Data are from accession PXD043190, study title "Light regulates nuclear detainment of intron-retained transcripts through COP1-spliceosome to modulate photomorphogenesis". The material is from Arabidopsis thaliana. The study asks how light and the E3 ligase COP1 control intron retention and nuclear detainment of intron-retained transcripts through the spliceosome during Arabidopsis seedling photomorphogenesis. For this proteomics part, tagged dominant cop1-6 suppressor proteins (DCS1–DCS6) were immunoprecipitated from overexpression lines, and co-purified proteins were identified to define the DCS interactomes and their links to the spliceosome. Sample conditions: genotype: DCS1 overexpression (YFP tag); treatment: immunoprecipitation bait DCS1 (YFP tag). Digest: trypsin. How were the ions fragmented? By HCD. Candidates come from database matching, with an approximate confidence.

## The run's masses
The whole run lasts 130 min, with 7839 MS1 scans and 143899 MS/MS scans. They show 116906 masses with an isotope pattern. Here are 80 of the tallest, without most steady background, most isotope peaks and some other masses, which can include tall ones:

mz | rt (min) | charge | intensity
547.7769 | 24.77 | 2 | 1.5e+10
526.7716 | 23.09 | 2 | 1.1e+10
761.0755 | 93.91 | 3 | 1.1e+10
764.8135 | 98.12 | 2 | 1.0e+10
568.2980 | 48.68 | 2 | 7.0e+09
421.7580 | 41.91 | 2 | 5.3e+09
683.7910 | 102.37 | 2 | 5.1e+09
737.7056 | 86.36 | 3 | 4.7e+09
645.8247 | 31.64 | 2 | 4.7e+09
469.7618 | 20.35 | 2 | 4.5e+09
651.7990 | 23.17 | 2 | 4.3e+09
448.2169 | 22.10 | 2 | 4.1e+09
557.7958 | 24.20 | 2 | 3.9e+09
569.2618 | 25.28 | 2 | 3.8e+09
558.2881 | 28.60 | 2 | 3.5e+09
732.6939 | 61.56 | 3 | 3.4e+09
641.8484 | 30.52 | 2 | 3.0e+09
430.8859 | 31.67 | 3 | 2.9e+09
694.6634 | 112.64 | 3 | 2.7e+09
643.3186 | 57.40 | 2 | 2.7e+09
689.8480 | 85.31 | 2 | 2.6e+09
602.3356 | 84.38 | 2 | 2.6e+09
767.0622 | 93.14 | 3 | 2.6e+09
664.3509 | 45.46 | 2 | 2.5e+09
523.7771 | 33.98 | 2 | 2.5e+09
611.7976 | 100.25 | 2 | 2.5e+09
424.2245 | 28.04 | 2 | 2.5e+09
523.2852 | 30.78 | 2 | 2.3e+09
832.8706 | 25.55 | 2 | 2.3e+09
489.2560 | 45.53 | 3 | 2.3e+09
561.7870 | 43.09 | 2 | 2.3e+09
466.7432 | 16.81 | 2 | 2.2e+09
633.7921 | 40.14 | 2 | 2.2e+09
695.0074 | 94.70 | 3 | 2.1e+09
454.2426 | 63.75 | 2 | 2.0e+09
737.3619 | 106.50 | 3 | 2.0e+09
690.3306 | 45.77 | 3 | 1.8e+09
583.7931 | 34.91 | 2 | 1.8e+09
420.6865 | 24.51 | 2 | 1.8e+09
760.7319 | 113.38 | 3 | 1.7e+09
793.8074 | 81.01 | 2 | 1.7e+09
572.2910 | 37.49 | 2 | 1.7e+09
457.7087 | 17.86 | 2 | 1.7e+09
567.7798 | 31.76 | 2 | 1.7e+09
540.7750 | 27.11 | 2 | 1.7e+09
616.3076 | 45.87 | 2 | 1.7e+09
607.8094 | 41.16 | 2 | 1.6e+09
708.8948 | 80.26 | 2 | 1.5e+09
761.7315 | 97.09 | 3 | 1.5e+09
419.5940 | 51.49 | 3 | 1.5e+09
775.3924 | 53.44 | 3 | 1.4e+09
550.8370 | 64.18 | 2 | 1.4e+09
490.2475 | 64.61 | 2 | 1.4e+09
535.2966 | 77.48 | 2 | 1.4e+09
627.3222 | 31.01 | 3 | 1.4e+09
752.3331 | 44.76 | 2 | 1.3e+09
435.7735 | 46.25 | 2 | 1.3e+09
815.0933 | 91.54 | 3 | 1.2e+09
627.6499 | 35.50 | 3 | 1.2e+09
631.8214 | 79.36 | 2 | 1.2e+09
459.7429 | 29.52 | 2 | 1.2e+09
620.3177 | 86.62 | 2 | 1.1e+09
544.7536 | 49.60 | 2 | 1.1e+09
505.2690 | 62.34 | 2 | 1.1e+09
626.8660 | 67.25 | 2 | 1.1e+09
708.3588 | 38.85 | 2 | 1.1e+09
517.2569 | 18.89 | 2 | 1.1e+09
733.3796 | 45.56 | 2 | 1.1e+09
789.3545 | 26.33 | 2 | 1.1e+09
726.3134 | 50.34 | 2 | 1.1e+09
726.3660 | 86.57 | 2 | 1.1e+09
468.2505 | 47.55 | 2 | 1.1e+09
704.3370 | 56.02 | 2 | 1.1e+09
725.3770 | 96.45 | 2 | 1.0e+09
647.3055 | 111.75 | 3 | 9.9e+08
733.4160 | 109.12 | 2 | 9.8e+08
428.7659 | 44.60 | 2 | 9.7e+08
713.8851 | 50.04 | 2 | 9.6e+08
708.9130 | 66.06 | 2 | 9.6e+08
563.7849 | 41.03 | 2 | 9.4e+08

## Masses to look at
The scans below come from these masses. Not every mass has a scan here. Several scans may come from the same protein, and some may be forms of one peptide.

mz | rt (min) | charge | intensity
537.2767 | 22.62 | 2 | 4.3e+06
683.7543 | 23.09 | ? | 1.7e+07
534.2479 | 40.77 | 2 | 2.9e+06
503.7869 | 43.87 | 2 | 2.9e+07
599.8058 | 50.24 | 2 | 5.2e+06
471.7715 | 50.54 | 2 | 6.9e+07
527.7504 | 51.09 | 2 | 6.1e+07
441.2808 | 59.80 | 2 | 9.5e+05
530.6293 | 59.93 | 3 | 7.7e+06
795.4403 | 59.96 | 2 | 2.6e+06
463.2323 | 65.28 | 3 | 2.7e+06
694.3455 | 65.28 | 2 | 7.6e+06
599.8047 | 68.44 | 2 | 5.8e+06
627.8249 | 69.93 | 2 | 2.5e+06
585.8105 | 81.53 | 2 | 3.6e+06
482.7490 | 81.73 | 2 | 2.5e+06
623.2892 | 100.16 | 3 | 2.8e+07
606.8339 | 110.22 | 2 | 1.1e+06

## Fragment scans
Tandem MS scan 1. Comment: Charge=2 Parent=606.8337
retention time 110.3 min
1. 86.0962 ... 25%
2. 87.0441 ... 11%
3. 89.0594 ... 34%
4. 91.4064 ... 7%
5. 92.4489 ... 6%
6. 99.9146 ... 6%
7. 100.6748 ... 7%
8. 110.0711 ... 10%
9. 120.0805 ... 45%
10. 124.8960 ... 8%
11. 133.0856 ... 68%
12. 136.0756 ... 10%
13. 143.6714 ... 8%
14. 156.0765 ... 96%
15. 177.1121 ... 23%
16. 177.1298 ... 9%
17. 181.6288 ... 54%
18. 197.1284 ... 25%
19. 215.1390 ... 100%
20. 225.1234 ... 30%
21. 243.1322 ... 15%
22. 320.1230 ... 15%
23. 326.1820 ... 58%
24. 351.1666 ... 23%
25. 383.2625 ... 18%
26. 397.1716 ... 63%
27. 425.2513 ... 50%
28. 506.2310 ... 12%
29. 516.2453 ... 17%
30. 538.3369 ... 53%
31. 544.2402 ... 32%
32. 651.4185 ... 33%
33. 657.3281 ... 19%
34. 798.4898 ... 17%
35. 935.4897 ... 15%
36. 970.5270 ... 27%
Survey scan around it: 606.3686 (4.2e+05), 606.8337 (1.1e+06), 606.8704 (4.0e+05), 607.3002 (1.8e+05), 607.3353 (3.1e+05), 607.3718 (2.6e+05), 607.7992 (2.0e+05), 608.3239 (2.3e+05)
Peptide call: ELGDFLLVGIH
Conf.: near certain, 99%
Not ruled out: none close
Protein: Ethanolamine-phosphate cytidylyltransferase (PECT1, Q9ZVI9)
Peak annotations:
86.10,Imm-L/I
110.07,Imm-H
120.08,Imm-F
156.08,y1+
215.14,a2+
225.12,b2-H2O+
243.13,b2+
320.12,GDF internal
326.18,y3+
383.26,LLVG internal
397.17,b4-H2O+
425.25,y4+
538.34,y5+
544.24,b5-H2O+
651.42,y6+
657.33,b6-H2O+
798.49,y7+
970.53,y9+

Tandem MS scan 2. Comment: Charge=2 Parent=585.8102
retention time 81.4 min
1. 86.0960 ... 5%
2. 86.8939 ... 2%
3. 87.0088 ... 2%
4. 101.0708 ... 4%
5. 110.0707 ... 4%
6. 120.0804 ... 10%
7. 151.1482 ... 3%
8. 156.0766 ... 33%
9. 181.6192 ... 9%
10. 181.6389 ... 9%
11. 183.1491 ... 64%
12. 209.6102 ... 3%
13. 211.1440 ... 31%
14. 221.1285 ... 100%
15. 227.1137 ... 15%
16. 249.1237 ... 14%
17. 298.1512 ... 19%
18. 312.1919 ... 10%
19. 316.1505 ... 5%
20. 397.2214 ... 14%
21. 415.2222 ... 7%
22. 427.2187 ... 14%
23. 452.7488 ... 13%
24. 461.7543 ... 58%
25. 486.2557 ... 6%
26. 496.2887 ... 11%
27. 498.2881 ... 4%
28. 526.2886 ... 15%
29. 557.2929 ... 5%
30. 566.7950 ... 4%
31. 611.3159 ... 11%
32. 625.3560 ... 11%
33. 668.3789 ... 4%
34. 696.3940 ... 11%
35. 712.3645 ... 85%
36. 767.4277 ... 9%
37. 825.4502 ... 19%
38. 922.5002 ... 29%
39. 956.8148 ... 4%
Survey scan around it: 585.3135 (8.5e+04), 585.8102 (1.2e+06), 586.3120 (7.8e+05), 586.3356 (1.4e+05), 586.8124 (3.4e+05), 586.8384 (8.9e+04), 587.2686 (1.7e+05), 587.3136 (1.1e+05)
Peptide call: TFPITDVVAAH
Conf.: near certain, 99%
Not ruled out: none close
Protein: Zinc-binding dehydrogenase, putative (Q8LBA4)
Peak annotations:
86.10,Imm-L/I
110.07,Imm-H
120.08,Imm-F
156.08,y1+
183.15,PI-CO internal
211.14,PI internal
221.13,a2+
227.11,y2+
249.12,b2+
298.15,y3+
312.19,PIT internal
316.15,TDV internal
397.22,y4+
415.22,TDVV internal
427.22,PITD internal
452.75,y9-H2O++
461.75,y9++
496.29,y5+
526.29,y10-H2O++
611.32,y6+
625.36,PITDVV internal
712.36,y7+
825.45,y8+
922.50,y9+

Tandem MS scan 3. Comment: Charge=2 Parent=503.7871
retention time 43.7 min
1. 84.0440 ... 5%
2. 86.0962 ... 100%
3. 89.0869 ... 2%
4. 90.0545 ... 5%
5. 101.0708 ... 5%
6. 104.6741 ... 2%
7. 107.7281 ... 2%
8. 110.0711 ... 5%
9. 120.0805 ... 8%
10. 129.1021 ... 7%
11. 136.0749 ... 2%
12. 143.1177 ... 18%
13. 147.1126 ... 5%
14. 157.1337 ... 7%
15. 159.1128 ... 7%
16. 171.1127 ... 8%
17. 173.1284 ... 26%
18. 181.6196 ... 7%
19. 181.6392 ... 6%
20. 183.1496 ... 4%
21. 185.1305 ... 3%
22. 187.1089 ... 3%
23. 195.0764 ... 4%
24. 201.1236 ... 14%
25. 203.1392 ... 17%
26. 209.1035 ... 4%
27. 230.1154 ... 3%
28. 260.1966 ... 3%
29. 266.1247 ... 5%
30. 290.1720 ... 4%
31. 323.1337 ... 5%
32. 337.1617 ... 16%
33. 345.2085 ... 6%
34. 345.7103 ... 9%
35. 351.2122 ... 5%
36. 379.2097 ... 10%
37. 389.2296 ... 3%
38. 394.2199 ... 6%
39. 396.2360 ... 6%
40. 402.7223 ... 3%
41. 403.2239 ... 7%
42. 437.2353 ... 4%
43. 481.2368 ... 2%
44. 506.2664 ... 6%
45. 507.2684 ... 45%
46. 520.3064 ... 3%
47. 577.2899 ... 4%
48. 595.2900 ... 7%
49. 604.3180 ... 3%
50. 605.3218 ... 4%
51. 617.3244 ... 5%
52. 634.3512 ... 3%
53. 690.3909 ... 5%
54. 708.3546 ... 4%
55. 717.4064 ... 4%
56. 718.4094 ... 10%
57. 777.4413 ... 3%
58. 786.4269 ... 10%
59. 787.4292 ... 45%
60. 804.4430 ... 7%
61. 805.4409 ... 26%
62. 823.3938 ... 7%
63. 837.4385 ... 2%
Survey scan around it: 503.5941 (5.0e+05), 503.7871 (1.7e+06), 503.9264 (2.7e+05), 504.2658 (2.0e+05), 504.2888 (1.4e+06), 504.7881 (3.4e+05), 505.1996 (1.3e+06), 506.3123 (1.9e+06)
Peptide call: AVAHQPISIA
Conf.: near certain, 99%
Not ruled out: none close
Protein: Cysteine proteinase RD21A (RD21A, P43297)
Peak annotations:
84.04,Imm-Q-NH3
86.10,Imm-L/I
90.05,y1+
101.07,Imm-Q
110.07,Imm-H
143.12,a2+
171.11,b2+
173.13,IS-CO internal
185.13,y2-H2O+
201.12,IS internal
203.14,y2+
209.10,AH internal
266.12,HQ internal
290.17,y3+
337.16,AHQ internal
351.21,a4+
379.21,b4+
402.72,b8++
507.27,b5+
604.32,b6+
717.41,b7+
786.43,b8-H2O+
804.44,b8+

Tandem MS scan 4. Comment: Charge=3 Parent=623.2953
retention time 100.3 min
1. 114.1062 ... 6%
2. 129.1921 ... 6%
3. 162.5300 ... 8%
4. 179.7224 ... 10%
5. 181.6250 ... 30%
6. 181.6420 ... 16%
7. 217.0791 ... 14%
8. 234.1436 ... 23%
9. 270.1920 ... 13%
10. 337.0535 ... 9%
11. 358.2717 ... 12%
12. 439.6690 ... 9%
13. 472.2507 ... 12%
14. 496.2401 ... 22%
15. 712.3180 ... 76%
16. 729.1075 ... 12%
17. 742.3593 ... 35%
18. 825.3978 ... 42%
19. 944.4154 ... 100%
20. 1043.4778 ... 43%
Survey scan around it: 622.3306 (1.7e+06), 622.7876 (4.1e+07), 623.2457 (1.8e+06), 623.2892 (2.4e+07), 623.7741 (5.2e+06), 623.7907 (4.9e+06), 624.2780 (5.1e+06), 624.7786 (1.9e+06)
Peptide call: SDLRPMEDVLSEFDSK
Conf.: very likely, 90%
Not ruled out: none close
Protein: CCR4-NOT transcription complex subunit 11 (NOT11, B4F7N8)
Peak annotations:
234.14,y2+
270.19,LR internal
472.25,b4+
496.24,y4+
712.32,y6+
825.40,y7+
944.42,b8+
1043.48,b9+

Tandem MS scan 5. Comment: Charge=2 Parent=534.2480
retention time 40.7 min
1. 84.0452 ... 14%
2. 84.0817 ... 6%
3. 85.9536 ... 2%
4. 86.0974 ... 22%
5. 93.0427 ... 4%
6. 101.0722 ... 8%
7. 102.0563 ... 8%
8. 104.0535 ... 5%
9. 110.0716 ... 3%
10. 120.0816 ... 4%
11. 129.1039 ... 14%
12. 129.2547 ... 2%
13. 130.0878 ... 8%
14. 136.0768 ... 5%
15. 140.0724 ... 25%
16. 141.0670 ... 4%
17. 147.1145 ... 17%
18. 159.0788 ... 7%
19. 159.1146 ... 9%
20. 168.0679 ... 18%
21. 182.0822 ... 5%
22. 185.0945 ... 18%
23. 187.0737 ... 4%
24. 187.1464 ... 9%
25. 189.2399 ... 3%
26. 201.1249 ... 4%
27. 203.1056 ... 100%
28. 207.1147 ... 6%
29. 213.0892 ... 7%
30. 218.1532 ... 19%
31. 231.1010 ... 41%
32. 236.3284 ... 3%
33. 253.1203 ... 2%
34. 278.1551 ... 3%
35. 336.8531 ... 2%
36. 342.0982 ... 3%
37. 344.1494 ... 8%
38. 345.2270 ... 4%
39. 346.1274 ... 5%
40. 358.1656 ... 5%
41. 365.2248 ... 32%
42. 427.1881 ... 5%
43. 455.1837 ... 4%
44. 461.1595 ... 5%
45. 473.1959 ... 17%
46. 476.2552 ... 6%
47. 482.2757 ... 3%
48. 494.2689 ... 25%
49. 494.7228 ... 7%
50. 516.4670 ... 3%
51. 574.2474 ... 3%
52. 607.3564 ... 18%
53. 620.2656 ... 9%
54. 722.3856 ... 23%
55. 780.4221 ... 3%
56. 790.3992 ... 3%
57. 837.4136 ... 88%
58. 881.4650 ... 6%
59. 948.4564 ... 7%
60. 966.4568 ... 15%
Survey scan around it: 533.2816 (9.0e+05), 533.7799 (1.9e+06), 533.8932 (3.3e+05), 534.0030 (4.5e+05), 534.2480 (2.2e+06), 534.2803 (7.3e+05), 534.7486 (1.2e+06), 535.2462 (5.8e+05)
Peptide call: TEDDIEFAK
Conf.: near certain, 99%
Not ruled out: none close
Protein: GLABROUS1 enhancer-binding protein-like (GEBPL, Q9SB42)
Peak annotations:
84.05,Imm-E-H2O
84.08,Imm-K-NH3
86.10,Imm-L/I
102.06,Imm-E
120.08,Imm-F
129.10,y1-H2O+
130.09,y1-NH3+
147.11,y1+
201.12,y2-NH3+
203.11,a2+
213.09,b2-H2O+
218.15,y2+
231.10,b2+
344.15,DDI internal
346.13,b3+
358.17,DIE internal
365.22,y3+
461.16,b4+
473.20,EDDI internal
476.26,y4-H2O+
494.27,y4+
574.25,b5+
607.36,y5+
722.39,y6+
837.41,y7+
966.46,y8+

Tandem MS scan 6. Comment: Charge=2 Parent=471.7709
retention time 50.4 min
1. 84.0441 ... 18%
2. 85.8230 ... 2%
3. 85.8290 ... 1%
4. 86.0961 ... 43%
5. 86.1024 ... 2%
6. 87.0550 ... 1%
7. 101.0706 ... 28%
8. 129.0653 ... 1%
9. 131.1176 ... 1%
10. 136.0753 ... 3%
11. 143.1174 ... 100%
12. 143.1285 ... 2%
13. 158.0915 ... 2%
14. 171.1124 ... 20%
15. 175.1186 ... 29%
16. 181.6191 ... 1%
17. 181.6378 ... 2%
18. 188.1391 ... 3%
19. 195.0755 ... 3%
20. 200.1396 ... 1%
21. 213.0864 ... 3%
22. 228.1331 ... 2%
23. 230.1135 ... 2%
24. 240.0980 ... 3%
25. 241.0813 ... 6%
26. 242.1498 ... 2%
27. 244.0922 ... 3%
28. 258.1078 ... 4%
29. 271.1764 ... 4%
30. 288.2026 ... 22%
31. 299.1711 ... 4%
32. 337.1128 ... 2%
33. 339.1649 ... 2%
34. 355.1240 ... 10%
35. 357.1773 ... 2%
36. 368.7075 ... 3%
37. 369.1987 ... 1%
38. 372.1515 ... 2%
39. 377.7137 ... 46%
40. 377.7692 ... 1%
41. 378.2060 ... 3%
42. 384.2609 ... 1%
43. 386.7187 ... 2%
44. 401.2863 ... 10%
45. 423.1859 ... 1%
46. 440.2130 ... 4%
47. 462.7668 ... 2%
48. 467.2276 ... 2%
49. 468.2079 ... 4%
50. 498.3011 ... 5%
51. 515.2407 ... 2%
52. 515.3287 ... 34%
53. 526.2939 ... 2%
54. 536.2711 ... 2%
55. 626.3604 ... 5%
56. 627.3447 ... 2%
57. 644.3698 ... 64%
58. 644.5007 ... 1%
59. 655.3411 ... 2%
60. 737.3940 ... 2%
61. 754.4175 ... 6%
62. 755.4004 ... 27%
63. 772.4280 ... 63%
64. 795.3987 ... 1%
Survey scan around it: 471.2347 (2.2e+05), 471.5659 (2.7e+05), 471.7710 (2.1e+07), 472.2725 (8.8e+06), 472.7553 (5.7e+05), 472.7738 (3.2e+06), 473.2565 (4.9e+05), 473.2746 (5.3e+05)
Peptide call: IGQNLEIR
Conf.: likely, 65%
Not ruled out: none close
Protein: Uncharacterized protein (C24_LOCUS17252, A0A5S9XQ89), if the peptide is right
Peak annotations:
84.04,Imm-E-H2O
86.10,Imm-L/I
87.06,Imm-N
101.07,Imm-Q
143.12,a2+
158.09,y1-NH3+
171.11,b2+
175.12,y1+
200.14,NL-CO internal
228.13,NL internal
271.18,a3+
288.20,y2+
299.17,b3+
339.16,NLE-H2O internal
357.18,NLE internal
377.71,y6-H2O++
378.21,y6-NH3++
386.72,y6++
462.77,parent-H2O++
498.30,a5+
526.29,b5+
626.36,y5-H2O+
627.34,y5-NH3+
644.37,y5+
655.34,b6+
754.42,y6-H2O+
755.40,y6-NH3+
772.43,y6+

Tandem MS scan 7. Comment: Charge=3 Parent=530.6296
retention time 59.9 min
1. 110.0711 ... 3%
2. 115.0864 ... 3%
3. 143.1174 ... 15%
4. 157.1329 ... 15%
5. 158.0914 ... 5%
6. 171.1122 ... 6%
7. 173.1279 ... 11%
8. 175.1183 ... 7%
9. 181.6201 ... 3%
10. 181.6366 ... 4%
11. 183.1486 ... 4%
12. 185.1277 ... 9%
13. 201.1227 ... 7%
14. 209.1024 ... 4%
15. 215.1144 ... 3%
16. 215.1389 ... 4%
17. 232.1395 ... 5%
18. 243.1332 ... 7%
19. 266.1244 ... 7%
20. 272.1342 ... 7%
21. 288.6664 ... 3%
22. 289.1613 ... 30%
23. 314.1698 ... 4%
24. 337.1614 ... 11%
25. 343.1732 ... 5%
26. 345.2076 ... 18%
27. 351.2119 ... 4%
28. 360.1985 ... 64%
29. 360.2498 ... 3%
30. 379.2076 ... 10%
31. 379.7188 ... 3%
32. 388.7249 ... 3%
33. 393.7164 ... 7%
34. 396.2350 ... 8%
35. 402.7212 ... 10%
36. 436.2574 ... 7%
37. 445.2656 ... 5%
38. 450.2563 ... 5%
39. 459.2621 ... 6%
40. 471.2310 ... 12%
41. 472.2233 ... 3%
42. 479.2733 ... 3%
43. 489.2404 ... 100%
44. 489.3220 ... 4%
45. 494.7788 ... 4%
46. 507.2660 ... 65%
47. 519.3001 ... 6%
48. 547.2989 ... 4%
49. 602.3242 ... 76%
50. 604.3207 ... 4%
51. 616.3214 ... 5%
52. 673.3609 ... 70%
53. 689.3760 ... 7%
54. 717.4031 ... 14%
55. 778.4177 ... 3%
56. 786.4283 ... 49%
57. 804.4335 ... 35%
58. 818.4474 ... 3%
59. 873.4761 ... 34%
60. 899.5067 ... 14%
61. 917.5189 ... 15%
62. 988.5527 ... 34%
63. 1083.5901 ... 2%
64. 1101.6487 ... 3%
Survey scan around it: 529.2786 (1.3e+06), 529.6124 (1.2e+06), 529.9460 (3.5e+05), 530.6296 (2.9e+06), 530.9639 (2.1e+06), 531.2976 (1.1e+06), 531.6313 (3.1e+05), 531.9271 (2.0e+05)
Against scan 3, this peptide measures about 583.31 Da heavier. Shared peaks include scan 3's b2+, b4+, b5+, b6+, b7+, b8+ and b8++. Moved by the same mass: scan 3's y1+ to 673.36 (y7+ here), y3+ to 873.48 (y9+ here).
Peptide call: AVAHQPISIAIEAGGR
Conf.: near certain, 99%
Not ruled out: none close
Protein: Cysteine proteinase RD21A (RD21A, P43297)
Peak annotations:
110.07,Imm-H
143.12,a2+
157.13,IA-CO internal
158.09,y1-NH3+
171.11,b2+
173.13,IS-CO internal
175.12,y1+
185.13,IA internal
201.12,IS internal
209.10,AH internal
215.11,y2-NH3+
215.14,IE-CO internal
232.14,y2+
243.13,IE internal
266.12,HQ internal
272.13,y3-NH3+
289.16,y3+
314.17,AIE internal
337.16,AHQ internal
343.17,y4-NH3+
351.21,a4+
360.20,y4+
379.21,b4+
393.72,b8-H2O++
402.72,b8++
450.26,b9-H2O++
459.26,b9++
471.23,y5-H2O+
479.27,a5+
489.24,y5+
494.78,b10++
507.27,b5+
602.32,y6+
604.32,b6+
673.36,y7+
717.40,b7+
786.43,b8-H2O+
804.43,b8+
873.48,y9+
899.51,b9-H2O+
917.52,b9+
988.55,b10+
1101.65,b11+

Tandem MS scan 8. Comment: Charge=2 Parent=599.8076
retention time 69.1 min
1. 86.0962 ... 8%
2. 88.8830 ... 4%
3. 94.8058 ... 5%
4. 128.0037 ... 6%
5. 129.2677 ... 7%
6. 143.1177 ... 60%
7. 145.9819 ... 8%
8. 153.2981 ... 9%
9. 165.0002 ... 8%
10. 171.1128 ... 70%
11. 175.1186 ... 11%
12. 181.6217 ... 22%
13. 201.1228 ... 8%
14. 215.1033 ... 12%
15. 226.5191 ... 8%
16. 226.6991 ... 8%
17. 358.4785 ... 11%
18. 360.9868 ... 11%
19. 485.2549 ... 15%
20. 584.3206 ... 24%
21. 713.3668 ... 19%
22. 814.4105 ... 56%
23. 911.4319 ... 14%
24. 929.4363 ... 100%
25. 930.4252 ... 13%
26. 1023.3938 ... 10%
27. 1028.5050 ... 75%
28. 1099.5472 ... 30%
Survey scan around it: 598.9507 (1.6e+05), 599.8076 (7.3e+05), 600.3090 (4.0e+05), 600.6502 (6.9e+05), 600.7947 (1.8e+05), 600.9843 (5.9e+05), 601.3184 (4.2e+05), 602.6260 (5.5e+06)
Peptide call: VAVDTEVFYR
Conf.: near certain, 99%
Not ruled out: none close
Protein: Uncharacterized protein (C24_LOCUS17372, A0A5S9XQL1)
Peak annotations:
143.12,a2+
171.11,b2+
175.12,y1+
215.10,VD internal
485.25,y3+
584.32,y4+
713.37,y5+
814.41,y6+
911.43,y7-H2O+
929.44,y7+
1028.51,y8+
1099.55,y9+

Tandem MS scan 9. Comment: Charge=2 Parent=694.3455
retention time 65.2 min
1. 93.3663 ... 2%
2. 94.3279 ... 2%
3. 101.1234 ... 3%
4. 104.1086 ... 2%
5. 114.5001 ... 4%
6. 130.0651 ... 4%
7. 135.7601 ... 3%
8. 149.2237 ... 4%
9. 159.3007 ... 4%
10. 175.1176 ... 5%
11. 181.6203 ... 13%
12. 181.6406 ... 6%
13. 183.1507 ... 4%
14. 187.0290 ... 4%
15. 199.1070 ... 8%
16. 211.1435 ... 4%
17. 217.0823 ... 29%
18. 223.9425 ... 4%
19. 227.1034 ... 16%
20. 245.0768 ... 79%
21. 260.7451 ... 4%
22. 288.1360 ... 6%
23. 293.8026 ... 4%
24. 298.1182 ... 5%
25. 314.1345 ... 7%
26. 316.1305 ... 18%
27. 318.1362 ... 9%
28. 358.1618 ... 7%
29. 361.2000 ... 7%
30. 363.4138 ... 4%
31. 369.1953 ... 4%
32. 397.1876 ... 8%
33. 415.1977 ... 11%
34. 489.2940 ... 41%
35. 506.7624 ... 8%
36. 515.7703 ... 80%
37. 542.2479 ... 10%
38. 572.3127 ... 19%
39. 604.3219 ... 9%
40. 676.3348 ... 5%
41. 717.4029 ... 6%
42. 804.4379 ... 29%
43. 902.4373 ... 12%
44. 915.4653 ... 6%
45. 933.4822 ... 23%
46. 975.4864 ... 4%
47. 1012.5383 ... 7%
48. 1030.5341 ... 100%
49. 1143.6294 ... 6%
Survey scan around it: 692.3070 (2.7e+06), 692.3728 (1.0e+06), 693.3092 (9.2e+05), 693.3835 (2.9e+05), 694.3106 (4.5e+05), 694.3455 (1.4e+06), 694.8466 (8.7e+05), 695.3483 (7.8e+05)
Peptide call: DELPESIDWRK
Conf.: near certain, 99%
Not ruled out: none close
Protein: Cysteine proteinase RD21A (RD21A, P43297)
Peak annotations:
183.15,LP-CO internal
199.11,PE-CO internal
211.14,LP internal
217.08,a2+
227.10,PE internal
245.08,b2+
314.13,PES internal
358.16,b3+
415.20,IDW internal
489.29,y3+
506.76,y8-H2O++
515.77,y8++
542.25,PESID internal
572.31,y9++
604.32,y4+
717.40,y5+
804.44,y6+
915.47,y7-H2O+
933.48,y7+
1030.53,y8+

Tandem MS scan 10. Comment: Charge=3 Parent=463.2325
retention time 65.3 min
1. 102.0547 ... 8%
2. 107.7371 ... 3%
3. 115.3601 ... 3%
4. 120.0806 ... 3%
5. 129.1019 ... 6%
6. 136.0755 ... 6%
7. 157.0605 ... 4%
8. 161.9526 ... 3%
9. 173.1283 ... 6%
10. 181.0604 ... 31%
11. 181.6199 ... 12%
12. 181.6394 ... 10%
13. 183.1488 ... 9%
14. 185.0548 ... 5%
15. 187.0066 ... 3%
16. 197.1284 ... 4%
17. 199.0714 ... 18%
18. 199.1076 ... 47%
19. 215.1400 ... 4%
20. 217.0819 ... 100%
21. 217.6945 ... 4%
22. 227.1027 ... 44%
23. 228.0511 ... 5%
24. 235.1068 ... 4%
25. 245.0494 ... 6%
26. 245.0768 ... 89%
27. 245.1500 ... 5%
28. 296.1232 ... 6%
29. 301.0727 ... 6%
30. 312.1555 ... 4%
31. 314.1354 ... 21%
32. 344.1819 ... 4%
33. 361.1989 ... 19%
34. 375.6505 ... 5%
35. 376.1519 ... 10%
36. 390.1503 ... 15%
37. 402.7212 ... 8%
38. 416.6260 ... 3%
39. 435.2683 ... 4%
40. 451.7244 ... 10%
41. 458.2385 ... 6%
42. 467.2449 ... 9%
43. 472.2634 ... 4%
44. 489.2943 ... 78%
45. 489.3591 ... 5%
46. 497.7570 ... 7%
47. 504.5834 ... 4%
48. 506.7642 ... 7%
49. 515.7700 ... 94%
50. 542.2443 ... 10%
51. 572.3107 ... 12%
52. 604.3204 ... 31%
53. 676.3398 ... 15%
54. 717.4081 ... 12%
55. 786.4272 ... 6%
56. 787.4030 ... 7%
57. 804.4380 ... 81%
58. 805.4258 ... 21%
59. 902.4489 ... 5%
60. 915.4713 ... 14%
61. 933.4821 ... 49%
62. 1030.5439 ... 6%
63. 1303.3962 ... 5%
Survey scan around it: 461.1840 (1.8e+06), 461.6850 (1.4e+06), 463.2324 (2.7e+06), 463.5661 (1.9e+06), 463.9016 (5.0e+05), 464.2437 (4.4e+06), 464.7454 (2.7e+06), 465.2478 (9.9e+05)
The same neutral mass as scan 9, at another charge and at about the same time. The peaks in common include that scan's y3+, y4+, y5+, y6+, y7+, y8+, y8++ and y9++.
Peptide call: DELPESIDWRK
Conf.: near certain, 99%
Not ruled out: none close
Protein: Cysteine proteinase RD21A (RD21A, P43297)
Peak annotations:
102.05,Imm-E
129.10,y1-H2O+
199.11,PE-CO internal
217.08,a2+
227.10,PE internal
245.08,b2+
245.15,y3++
296.12,PES-H2O internal
314.14,PES internal
344.18,y8+++
402.72,y6++
458.24,y7-H2O++
467.24,y7++
472.26,y3-NH3+
489.29,y3+
506.76,y8-H2O++
515.77,y8++
542.24,PESID internal
572.31,y9++
604.32,y4+
717.41,y5+
786.43,y6-H2O+
787.40,y6-NH3+
804.44,y6+
915.47,y7-H2O+
933.48,y7+
1030.54,y8+

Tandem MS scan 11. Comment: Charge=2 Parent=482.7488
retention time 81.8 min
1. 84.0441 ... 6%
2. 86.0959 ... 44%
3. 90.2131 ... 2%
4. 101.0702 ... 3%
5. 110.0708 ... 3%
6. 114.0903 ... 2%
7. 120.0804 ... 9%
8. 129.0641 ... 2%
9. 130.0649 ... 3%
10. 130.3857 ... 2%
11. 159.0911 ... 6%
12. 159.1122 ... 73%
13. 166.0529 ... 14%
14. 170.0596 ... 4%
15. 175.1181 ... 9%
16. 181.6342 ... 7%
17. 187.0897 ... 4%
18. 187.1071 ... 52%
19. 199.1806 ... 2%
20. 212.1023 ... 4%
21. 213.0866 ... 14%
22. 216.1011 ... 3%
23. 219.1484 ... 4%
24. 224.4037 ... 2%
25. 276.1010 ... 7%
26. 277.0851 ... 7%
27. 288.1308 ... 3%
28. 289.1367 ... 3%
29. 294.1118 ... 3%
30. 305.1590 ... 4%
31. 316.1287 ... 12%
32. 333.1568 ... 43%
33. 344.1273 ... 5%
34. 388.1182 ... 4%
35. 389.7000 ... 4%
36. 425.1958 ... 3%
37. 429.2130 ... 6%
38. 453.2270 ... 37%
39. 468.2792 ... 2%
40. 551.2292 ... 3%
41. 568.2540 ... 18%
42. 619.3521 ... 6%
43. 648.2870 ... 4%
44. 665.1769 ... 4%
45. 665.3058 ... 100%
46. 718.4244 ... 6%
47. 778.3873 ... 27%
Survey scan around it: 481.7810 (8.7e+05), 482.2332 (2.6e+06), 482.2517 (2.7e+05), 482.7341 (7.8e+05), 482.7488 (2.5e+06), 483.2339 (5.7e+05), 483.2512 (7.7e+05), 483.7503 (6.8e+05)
Peptide call: no confident match

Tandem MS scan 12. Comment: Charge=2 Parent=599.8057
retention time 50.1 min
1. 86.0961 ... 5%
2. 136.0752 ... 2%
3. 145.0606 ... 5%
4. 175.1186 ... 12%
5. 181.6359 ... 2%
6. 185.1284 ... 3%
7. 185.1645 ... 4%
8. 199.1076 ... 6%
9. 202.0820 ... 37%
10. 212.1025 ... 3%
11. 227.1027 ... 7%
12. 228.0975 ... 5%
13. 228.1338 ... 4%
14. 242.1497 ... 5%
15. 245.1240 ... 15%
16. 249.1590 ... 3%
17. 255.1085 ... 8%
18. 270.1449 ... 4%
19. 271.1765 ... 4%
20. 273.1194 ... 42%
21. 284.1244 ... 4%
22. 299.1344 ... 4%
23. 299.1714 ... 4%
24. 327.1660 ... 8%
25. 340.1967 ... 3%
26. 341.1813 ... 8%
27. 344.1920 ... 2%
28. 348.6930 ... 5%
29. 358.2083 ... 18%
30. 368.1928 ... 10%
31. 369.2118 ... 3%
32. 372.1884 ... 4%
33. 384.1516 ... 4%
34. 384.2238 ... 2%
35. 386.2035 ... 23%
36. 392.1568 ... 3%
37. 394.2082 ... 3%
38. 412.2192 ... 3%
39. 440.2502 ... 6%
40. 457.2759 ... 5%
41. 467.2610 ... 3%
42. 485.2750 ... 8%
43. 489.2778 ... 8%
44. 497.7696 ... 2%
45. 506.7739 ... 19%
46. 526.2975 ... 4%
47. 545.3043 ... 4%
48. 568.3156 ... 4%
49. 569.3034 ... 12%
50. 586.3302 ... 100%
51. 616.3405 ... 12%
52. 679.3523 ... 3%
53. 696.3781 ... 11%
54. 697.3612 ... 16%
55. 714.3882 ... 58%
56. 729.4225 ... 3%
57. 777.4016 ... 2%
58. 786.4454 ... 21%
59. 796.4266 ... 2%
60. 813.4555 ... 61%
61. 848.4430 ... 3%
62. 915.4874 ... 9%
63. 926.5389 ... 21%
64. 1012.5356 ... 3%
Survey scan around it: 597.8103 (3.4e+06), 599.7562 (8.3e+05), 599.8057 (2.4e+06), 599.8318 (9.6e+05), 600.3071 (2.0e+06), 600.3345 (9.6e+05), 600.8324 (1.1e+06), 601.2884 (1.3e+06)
Peptide call: ADPEGLAEIQR
Conf.: very likely, 90%
Not ruled out: none close
Protein: Zinc-binding dehydrogenase, putative (Q8LBA4)
Peak annotations:
86.10,Imm-L/I
175.12,y1+
284.12,b3+
497.77,y9-H2O++
506.77,y9++
545.30,y4+
616.34,y5+
729.42,y6+
786.45,y7+
915.49,y8+
1012.54,y9+

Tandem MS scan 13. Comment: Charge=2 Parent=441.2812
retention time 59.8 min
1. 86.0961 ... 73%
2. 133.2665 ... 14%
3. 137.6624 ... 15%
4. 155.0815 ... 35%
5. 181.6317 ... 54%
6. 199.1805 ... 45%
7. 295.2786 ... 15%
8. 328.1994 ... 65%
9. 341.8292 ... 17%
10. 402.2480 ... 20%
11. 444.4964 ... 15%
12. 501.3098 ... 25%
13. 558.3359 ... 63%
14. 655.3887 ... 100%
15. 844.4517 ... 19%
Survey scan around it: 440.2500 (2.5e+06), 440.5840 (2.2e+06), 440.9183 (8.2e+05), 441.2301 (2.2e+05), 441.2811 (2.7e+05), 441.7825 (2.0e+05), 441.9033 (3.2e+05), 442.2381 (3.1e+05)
Peptide call: ILPGVGGLR
Conf.: very likely, 95%
Not ruled out: none close
Protein: rRNA biogenesis protein RRP5 (RRP5, F4J8K6)
Peak annotations:
86.10,Imm-L/I
155.08,PG internal
199.18,a2+
328.20,y7++
402.25,y4+
501.31,y5+
558.34,y6+
655.39,y7+

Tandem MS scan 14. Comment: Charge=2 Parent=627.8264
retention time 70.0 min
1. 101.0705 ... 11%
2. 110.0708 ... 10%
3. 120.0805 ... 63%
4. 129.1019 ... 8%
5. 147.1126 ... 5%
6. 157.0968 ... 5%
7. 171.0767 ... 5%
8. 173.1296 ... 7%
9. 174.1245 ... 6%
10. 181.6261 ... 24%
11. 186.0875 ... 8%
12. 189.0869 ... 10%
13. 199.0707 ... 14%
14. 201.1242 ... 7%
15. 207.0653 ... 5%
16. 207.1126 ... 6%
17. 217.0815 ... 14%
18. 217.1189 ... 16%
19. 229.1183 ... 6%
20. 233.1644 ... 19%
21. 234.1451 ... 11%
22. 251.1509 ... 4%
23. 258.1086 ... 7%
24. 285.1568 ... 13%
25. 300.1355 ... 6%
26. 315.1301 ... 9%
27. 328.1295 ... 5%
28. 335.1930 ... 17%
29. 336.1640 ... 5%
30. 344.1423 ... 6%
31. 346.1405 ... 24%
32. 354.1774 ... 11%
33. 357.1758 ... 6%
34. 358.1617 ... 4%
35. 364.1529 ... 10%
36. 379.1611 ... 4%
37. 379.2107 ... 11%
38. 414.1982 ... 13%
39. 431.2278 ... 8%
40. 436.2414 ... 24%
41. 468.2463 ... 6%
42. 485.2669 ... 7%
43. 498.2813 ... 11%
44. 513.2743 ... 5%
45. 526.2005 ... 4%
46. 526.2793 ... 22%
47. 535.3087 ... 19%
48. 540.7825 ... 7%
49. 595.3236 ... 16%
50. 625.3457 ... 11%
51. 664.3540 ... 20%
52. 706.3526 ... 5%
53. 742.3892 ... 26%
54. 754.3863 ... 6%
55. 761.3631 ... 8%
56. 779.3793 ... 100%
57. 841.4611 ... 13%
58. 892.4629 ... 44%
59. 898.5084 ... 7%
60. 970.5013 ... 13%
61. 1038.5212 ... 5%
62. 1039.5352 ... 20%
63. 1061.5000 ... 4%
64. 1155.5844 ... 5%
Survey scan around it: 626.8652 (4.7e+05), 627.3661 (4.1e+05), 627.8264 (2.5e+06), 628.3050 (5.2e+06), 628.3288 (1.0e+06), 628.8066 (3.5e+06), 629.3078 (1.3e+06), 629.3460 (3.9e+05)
Peptide call: VGQEVFGALHPT
Conf.: near certain, 99%
Not ruled out: none close
Protein: Zinc-binding dehydrogenase, putative (Q8LBA4)
Peak annotations:
101.07,Imm-Q
110.07,Imm-H
120.08,Imm-F
129.10,a2+
157.10,b2+
217.12,y2+
285.16,b3+
315.13,GQE internal
336.16,y3-H2O+
354.18,y3+
357.18,QEV internal
379.21,GALH internal
414.20,b4+
513.27,b5+
540.78,y10-H2O++
595.32,y6+
742.39,y7+
841.46,y8+
970.50,y9+
1155.58,y11+

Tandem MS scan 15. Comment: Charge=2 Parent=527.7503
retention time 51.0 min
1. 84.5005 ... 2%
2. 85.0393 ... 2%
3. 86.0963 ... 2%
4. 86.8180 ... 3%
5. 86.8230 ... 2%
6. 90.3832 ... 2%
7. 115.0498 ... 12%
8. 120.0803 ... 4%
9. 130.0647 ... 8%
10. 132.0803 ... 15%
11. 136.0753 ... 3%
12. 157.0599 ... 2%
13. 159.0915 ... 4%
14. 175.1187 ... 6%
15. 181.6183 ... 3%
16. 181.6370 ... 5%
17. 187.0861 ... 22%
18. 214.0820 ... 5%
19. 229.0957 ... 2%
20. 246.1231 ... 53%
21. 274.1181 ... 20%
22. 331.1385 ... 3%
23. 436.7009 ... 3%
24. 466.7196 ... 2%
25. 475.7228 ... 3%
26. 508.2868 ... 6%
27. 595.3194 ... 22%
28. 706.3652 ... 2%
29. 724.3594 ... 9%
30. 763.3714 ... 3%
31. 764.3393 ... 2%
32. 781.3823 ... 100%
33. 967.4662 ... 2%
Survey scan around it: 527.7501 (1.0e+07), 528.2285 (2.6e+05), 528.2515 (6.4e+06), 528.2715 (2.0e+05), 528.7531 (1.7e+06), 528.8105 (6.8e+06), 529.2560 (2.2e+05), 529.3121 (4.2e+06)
Peptide call: SWGESGYLR
Conf.: near certain, 99%
Not ruled out: none close
Protein: Cysteine proteinase RD21A (RD21A, P43297)
Peak annotations:
86.10,Imm-L/I
136.08,Imm-Y
159.09,Imm-W
175.12,y1+
246.12,a2+
274.12,b2+
331.14,b3+
475.72,y8-NH3++
508.29,y4+
595.32,y5+
724.36,y6+
763.37,y7-H2O+
781.38,y7+
967.47,y8+

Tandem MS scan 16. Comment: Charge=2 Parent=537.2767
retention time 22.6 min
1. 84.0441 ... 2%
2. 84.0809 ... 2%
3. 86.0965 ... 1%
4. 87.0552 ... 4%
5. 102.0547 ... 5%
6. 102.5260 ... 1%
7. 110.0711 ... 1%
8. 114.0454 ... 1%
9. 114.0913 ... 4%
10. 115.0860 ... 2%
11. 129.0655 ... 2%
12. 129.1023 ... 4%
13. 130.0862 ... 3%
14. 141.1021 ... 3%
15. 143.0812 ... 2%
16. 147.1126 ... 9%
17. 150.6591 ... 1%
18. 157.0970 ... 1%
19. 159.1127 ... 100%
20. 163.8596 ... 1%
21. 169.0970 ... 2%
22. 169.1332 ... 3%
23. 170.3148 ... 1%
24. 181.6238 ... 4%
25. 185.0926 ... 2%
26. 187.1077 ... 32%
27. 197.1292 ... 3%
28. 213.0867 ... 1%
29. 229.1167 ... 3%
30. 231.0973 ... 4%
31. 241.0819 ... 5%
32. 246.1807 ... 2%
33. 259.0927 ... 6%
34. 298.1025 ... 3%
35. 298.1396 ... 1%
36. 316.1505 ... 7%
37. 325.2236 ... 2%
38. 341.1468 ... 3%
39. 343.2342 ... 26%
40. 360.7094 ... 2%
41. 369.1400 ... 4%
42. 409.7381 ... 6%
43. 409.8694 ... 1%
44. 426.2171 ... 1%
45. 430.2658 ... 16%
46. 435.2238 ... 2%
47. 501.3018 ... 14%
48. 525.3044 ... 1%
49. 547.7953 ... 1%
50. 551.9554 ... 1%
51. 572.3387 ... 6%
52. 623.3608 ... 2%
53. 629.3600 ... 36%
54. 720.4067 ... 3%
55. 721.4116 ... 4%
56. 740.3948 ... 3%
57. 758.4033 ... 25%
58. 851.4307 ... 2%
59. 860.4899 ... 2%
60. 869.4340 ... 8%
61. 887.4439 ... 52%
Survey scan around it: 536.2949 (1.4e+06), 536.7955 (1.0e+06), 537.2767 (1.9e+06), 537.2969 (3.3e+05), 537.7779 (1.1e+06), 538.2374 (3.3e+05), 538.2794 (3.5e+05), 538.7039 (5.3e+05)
Peptide call: SVEEGAASPVK
Conf.: near certain, 99%
Not ruled out: none close
Protein: T1N6.22 protein (T1N6.22, Q9LQ75)
Peak annotations:
84.04,Imm-E-H2O
84.08,Imm-K-NH3
102.05,Imm-E
115.09,AA-CO internal
129.07,GA internal
129.10,y1-H2O+
130.09,y1-NH3+
143.08,AA internal
147.11,y1+
157.10,SP-CO internal
159.11,a2+
169.10,b2-H2O+
169.13,PV-CO internal
185.09,SP internal
187.11,b2+
197.13,PV internal
229.12,VE internal
231.10,EE-CO internal
241.08,EE-H2O internal
246.18,y2+
259.09,EE internal
298.14,b3-H2O+
316.15,b3+
325.22,y3-H2O+
343.23,y3+
430.27,y4+
435.22,y9-H2O++
501.30,y5+
572.34,y6+
629.36,y7+
740.39,y8-H2O+
758.40,y8+
869.43,y9-H2O+
887.44,y9+

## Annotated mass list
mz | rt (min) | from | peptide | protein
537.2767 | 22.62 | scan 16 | SVEEGAASPVK | T1N6.22
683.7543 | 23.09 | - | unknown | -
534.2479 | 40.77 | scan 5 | TEDDIEFAK | GEBPL
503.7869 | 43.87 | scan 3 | AVAHQPISIA | RD21A
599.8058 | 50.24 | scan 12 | ADPEGLAEIQR | Zinc-binding dehydrogenase, putative (Q8LBA4)
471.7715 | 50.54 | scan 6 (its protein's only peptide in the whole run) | IGQNLEIR (uncertain) | Uncharacterized protein (A0A5S9XQ89), if the peptide is right (rests on one peptide)
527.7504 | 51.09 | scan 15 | SWGESGYLR | RD21A
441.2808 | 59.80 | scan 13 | ILPGVGGLR | RRP5
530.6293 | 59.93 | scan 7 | AVAHQPISIAIEAGGR | RD21A
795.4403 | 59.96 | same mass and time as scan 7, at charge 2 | AVAHQPISIAIEAGGR | RD21A
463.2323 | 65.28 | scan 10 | DELPESIDWRK | RD21A
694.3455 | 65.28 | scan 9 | DELPESIDWRK | RD21A
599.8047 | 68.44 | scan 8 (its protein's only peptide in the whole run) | VAVDTEVFYR | Uncharacterized protein (A0A5S9XQL1) (rests on one peptide)
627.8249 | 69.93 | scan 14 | VGQEVFGALHPT | Zinc-binding dehydrogenase, putative (Q8LBA4)
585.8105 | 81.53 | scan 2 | TFPITDVVAAH | Zinc-binding dehydrogenase, putative (Q8LBA4)
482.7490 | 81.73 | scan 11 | unknown | -
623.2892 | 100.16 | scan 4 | SDLRPMEDVLSEFDSK | NOT11
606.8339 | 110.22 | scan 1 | ELGDFLLVGIH | PECT1

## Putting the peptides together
- Scans 2, 12 and 14: 3 peptides of Zinc-binding dehydrogenase, putative (Q8LBA4). These scans cover residues 115-126, 316-326 and 340-350 of its 366 residues.
- Scans 3, 7, 9, 10 and 15: 4 peptides of Cysteine proteinase RD21A (RD21A, P43297). These scans cover residues 135-145, 262-277 and 322-330 of its 462 residues.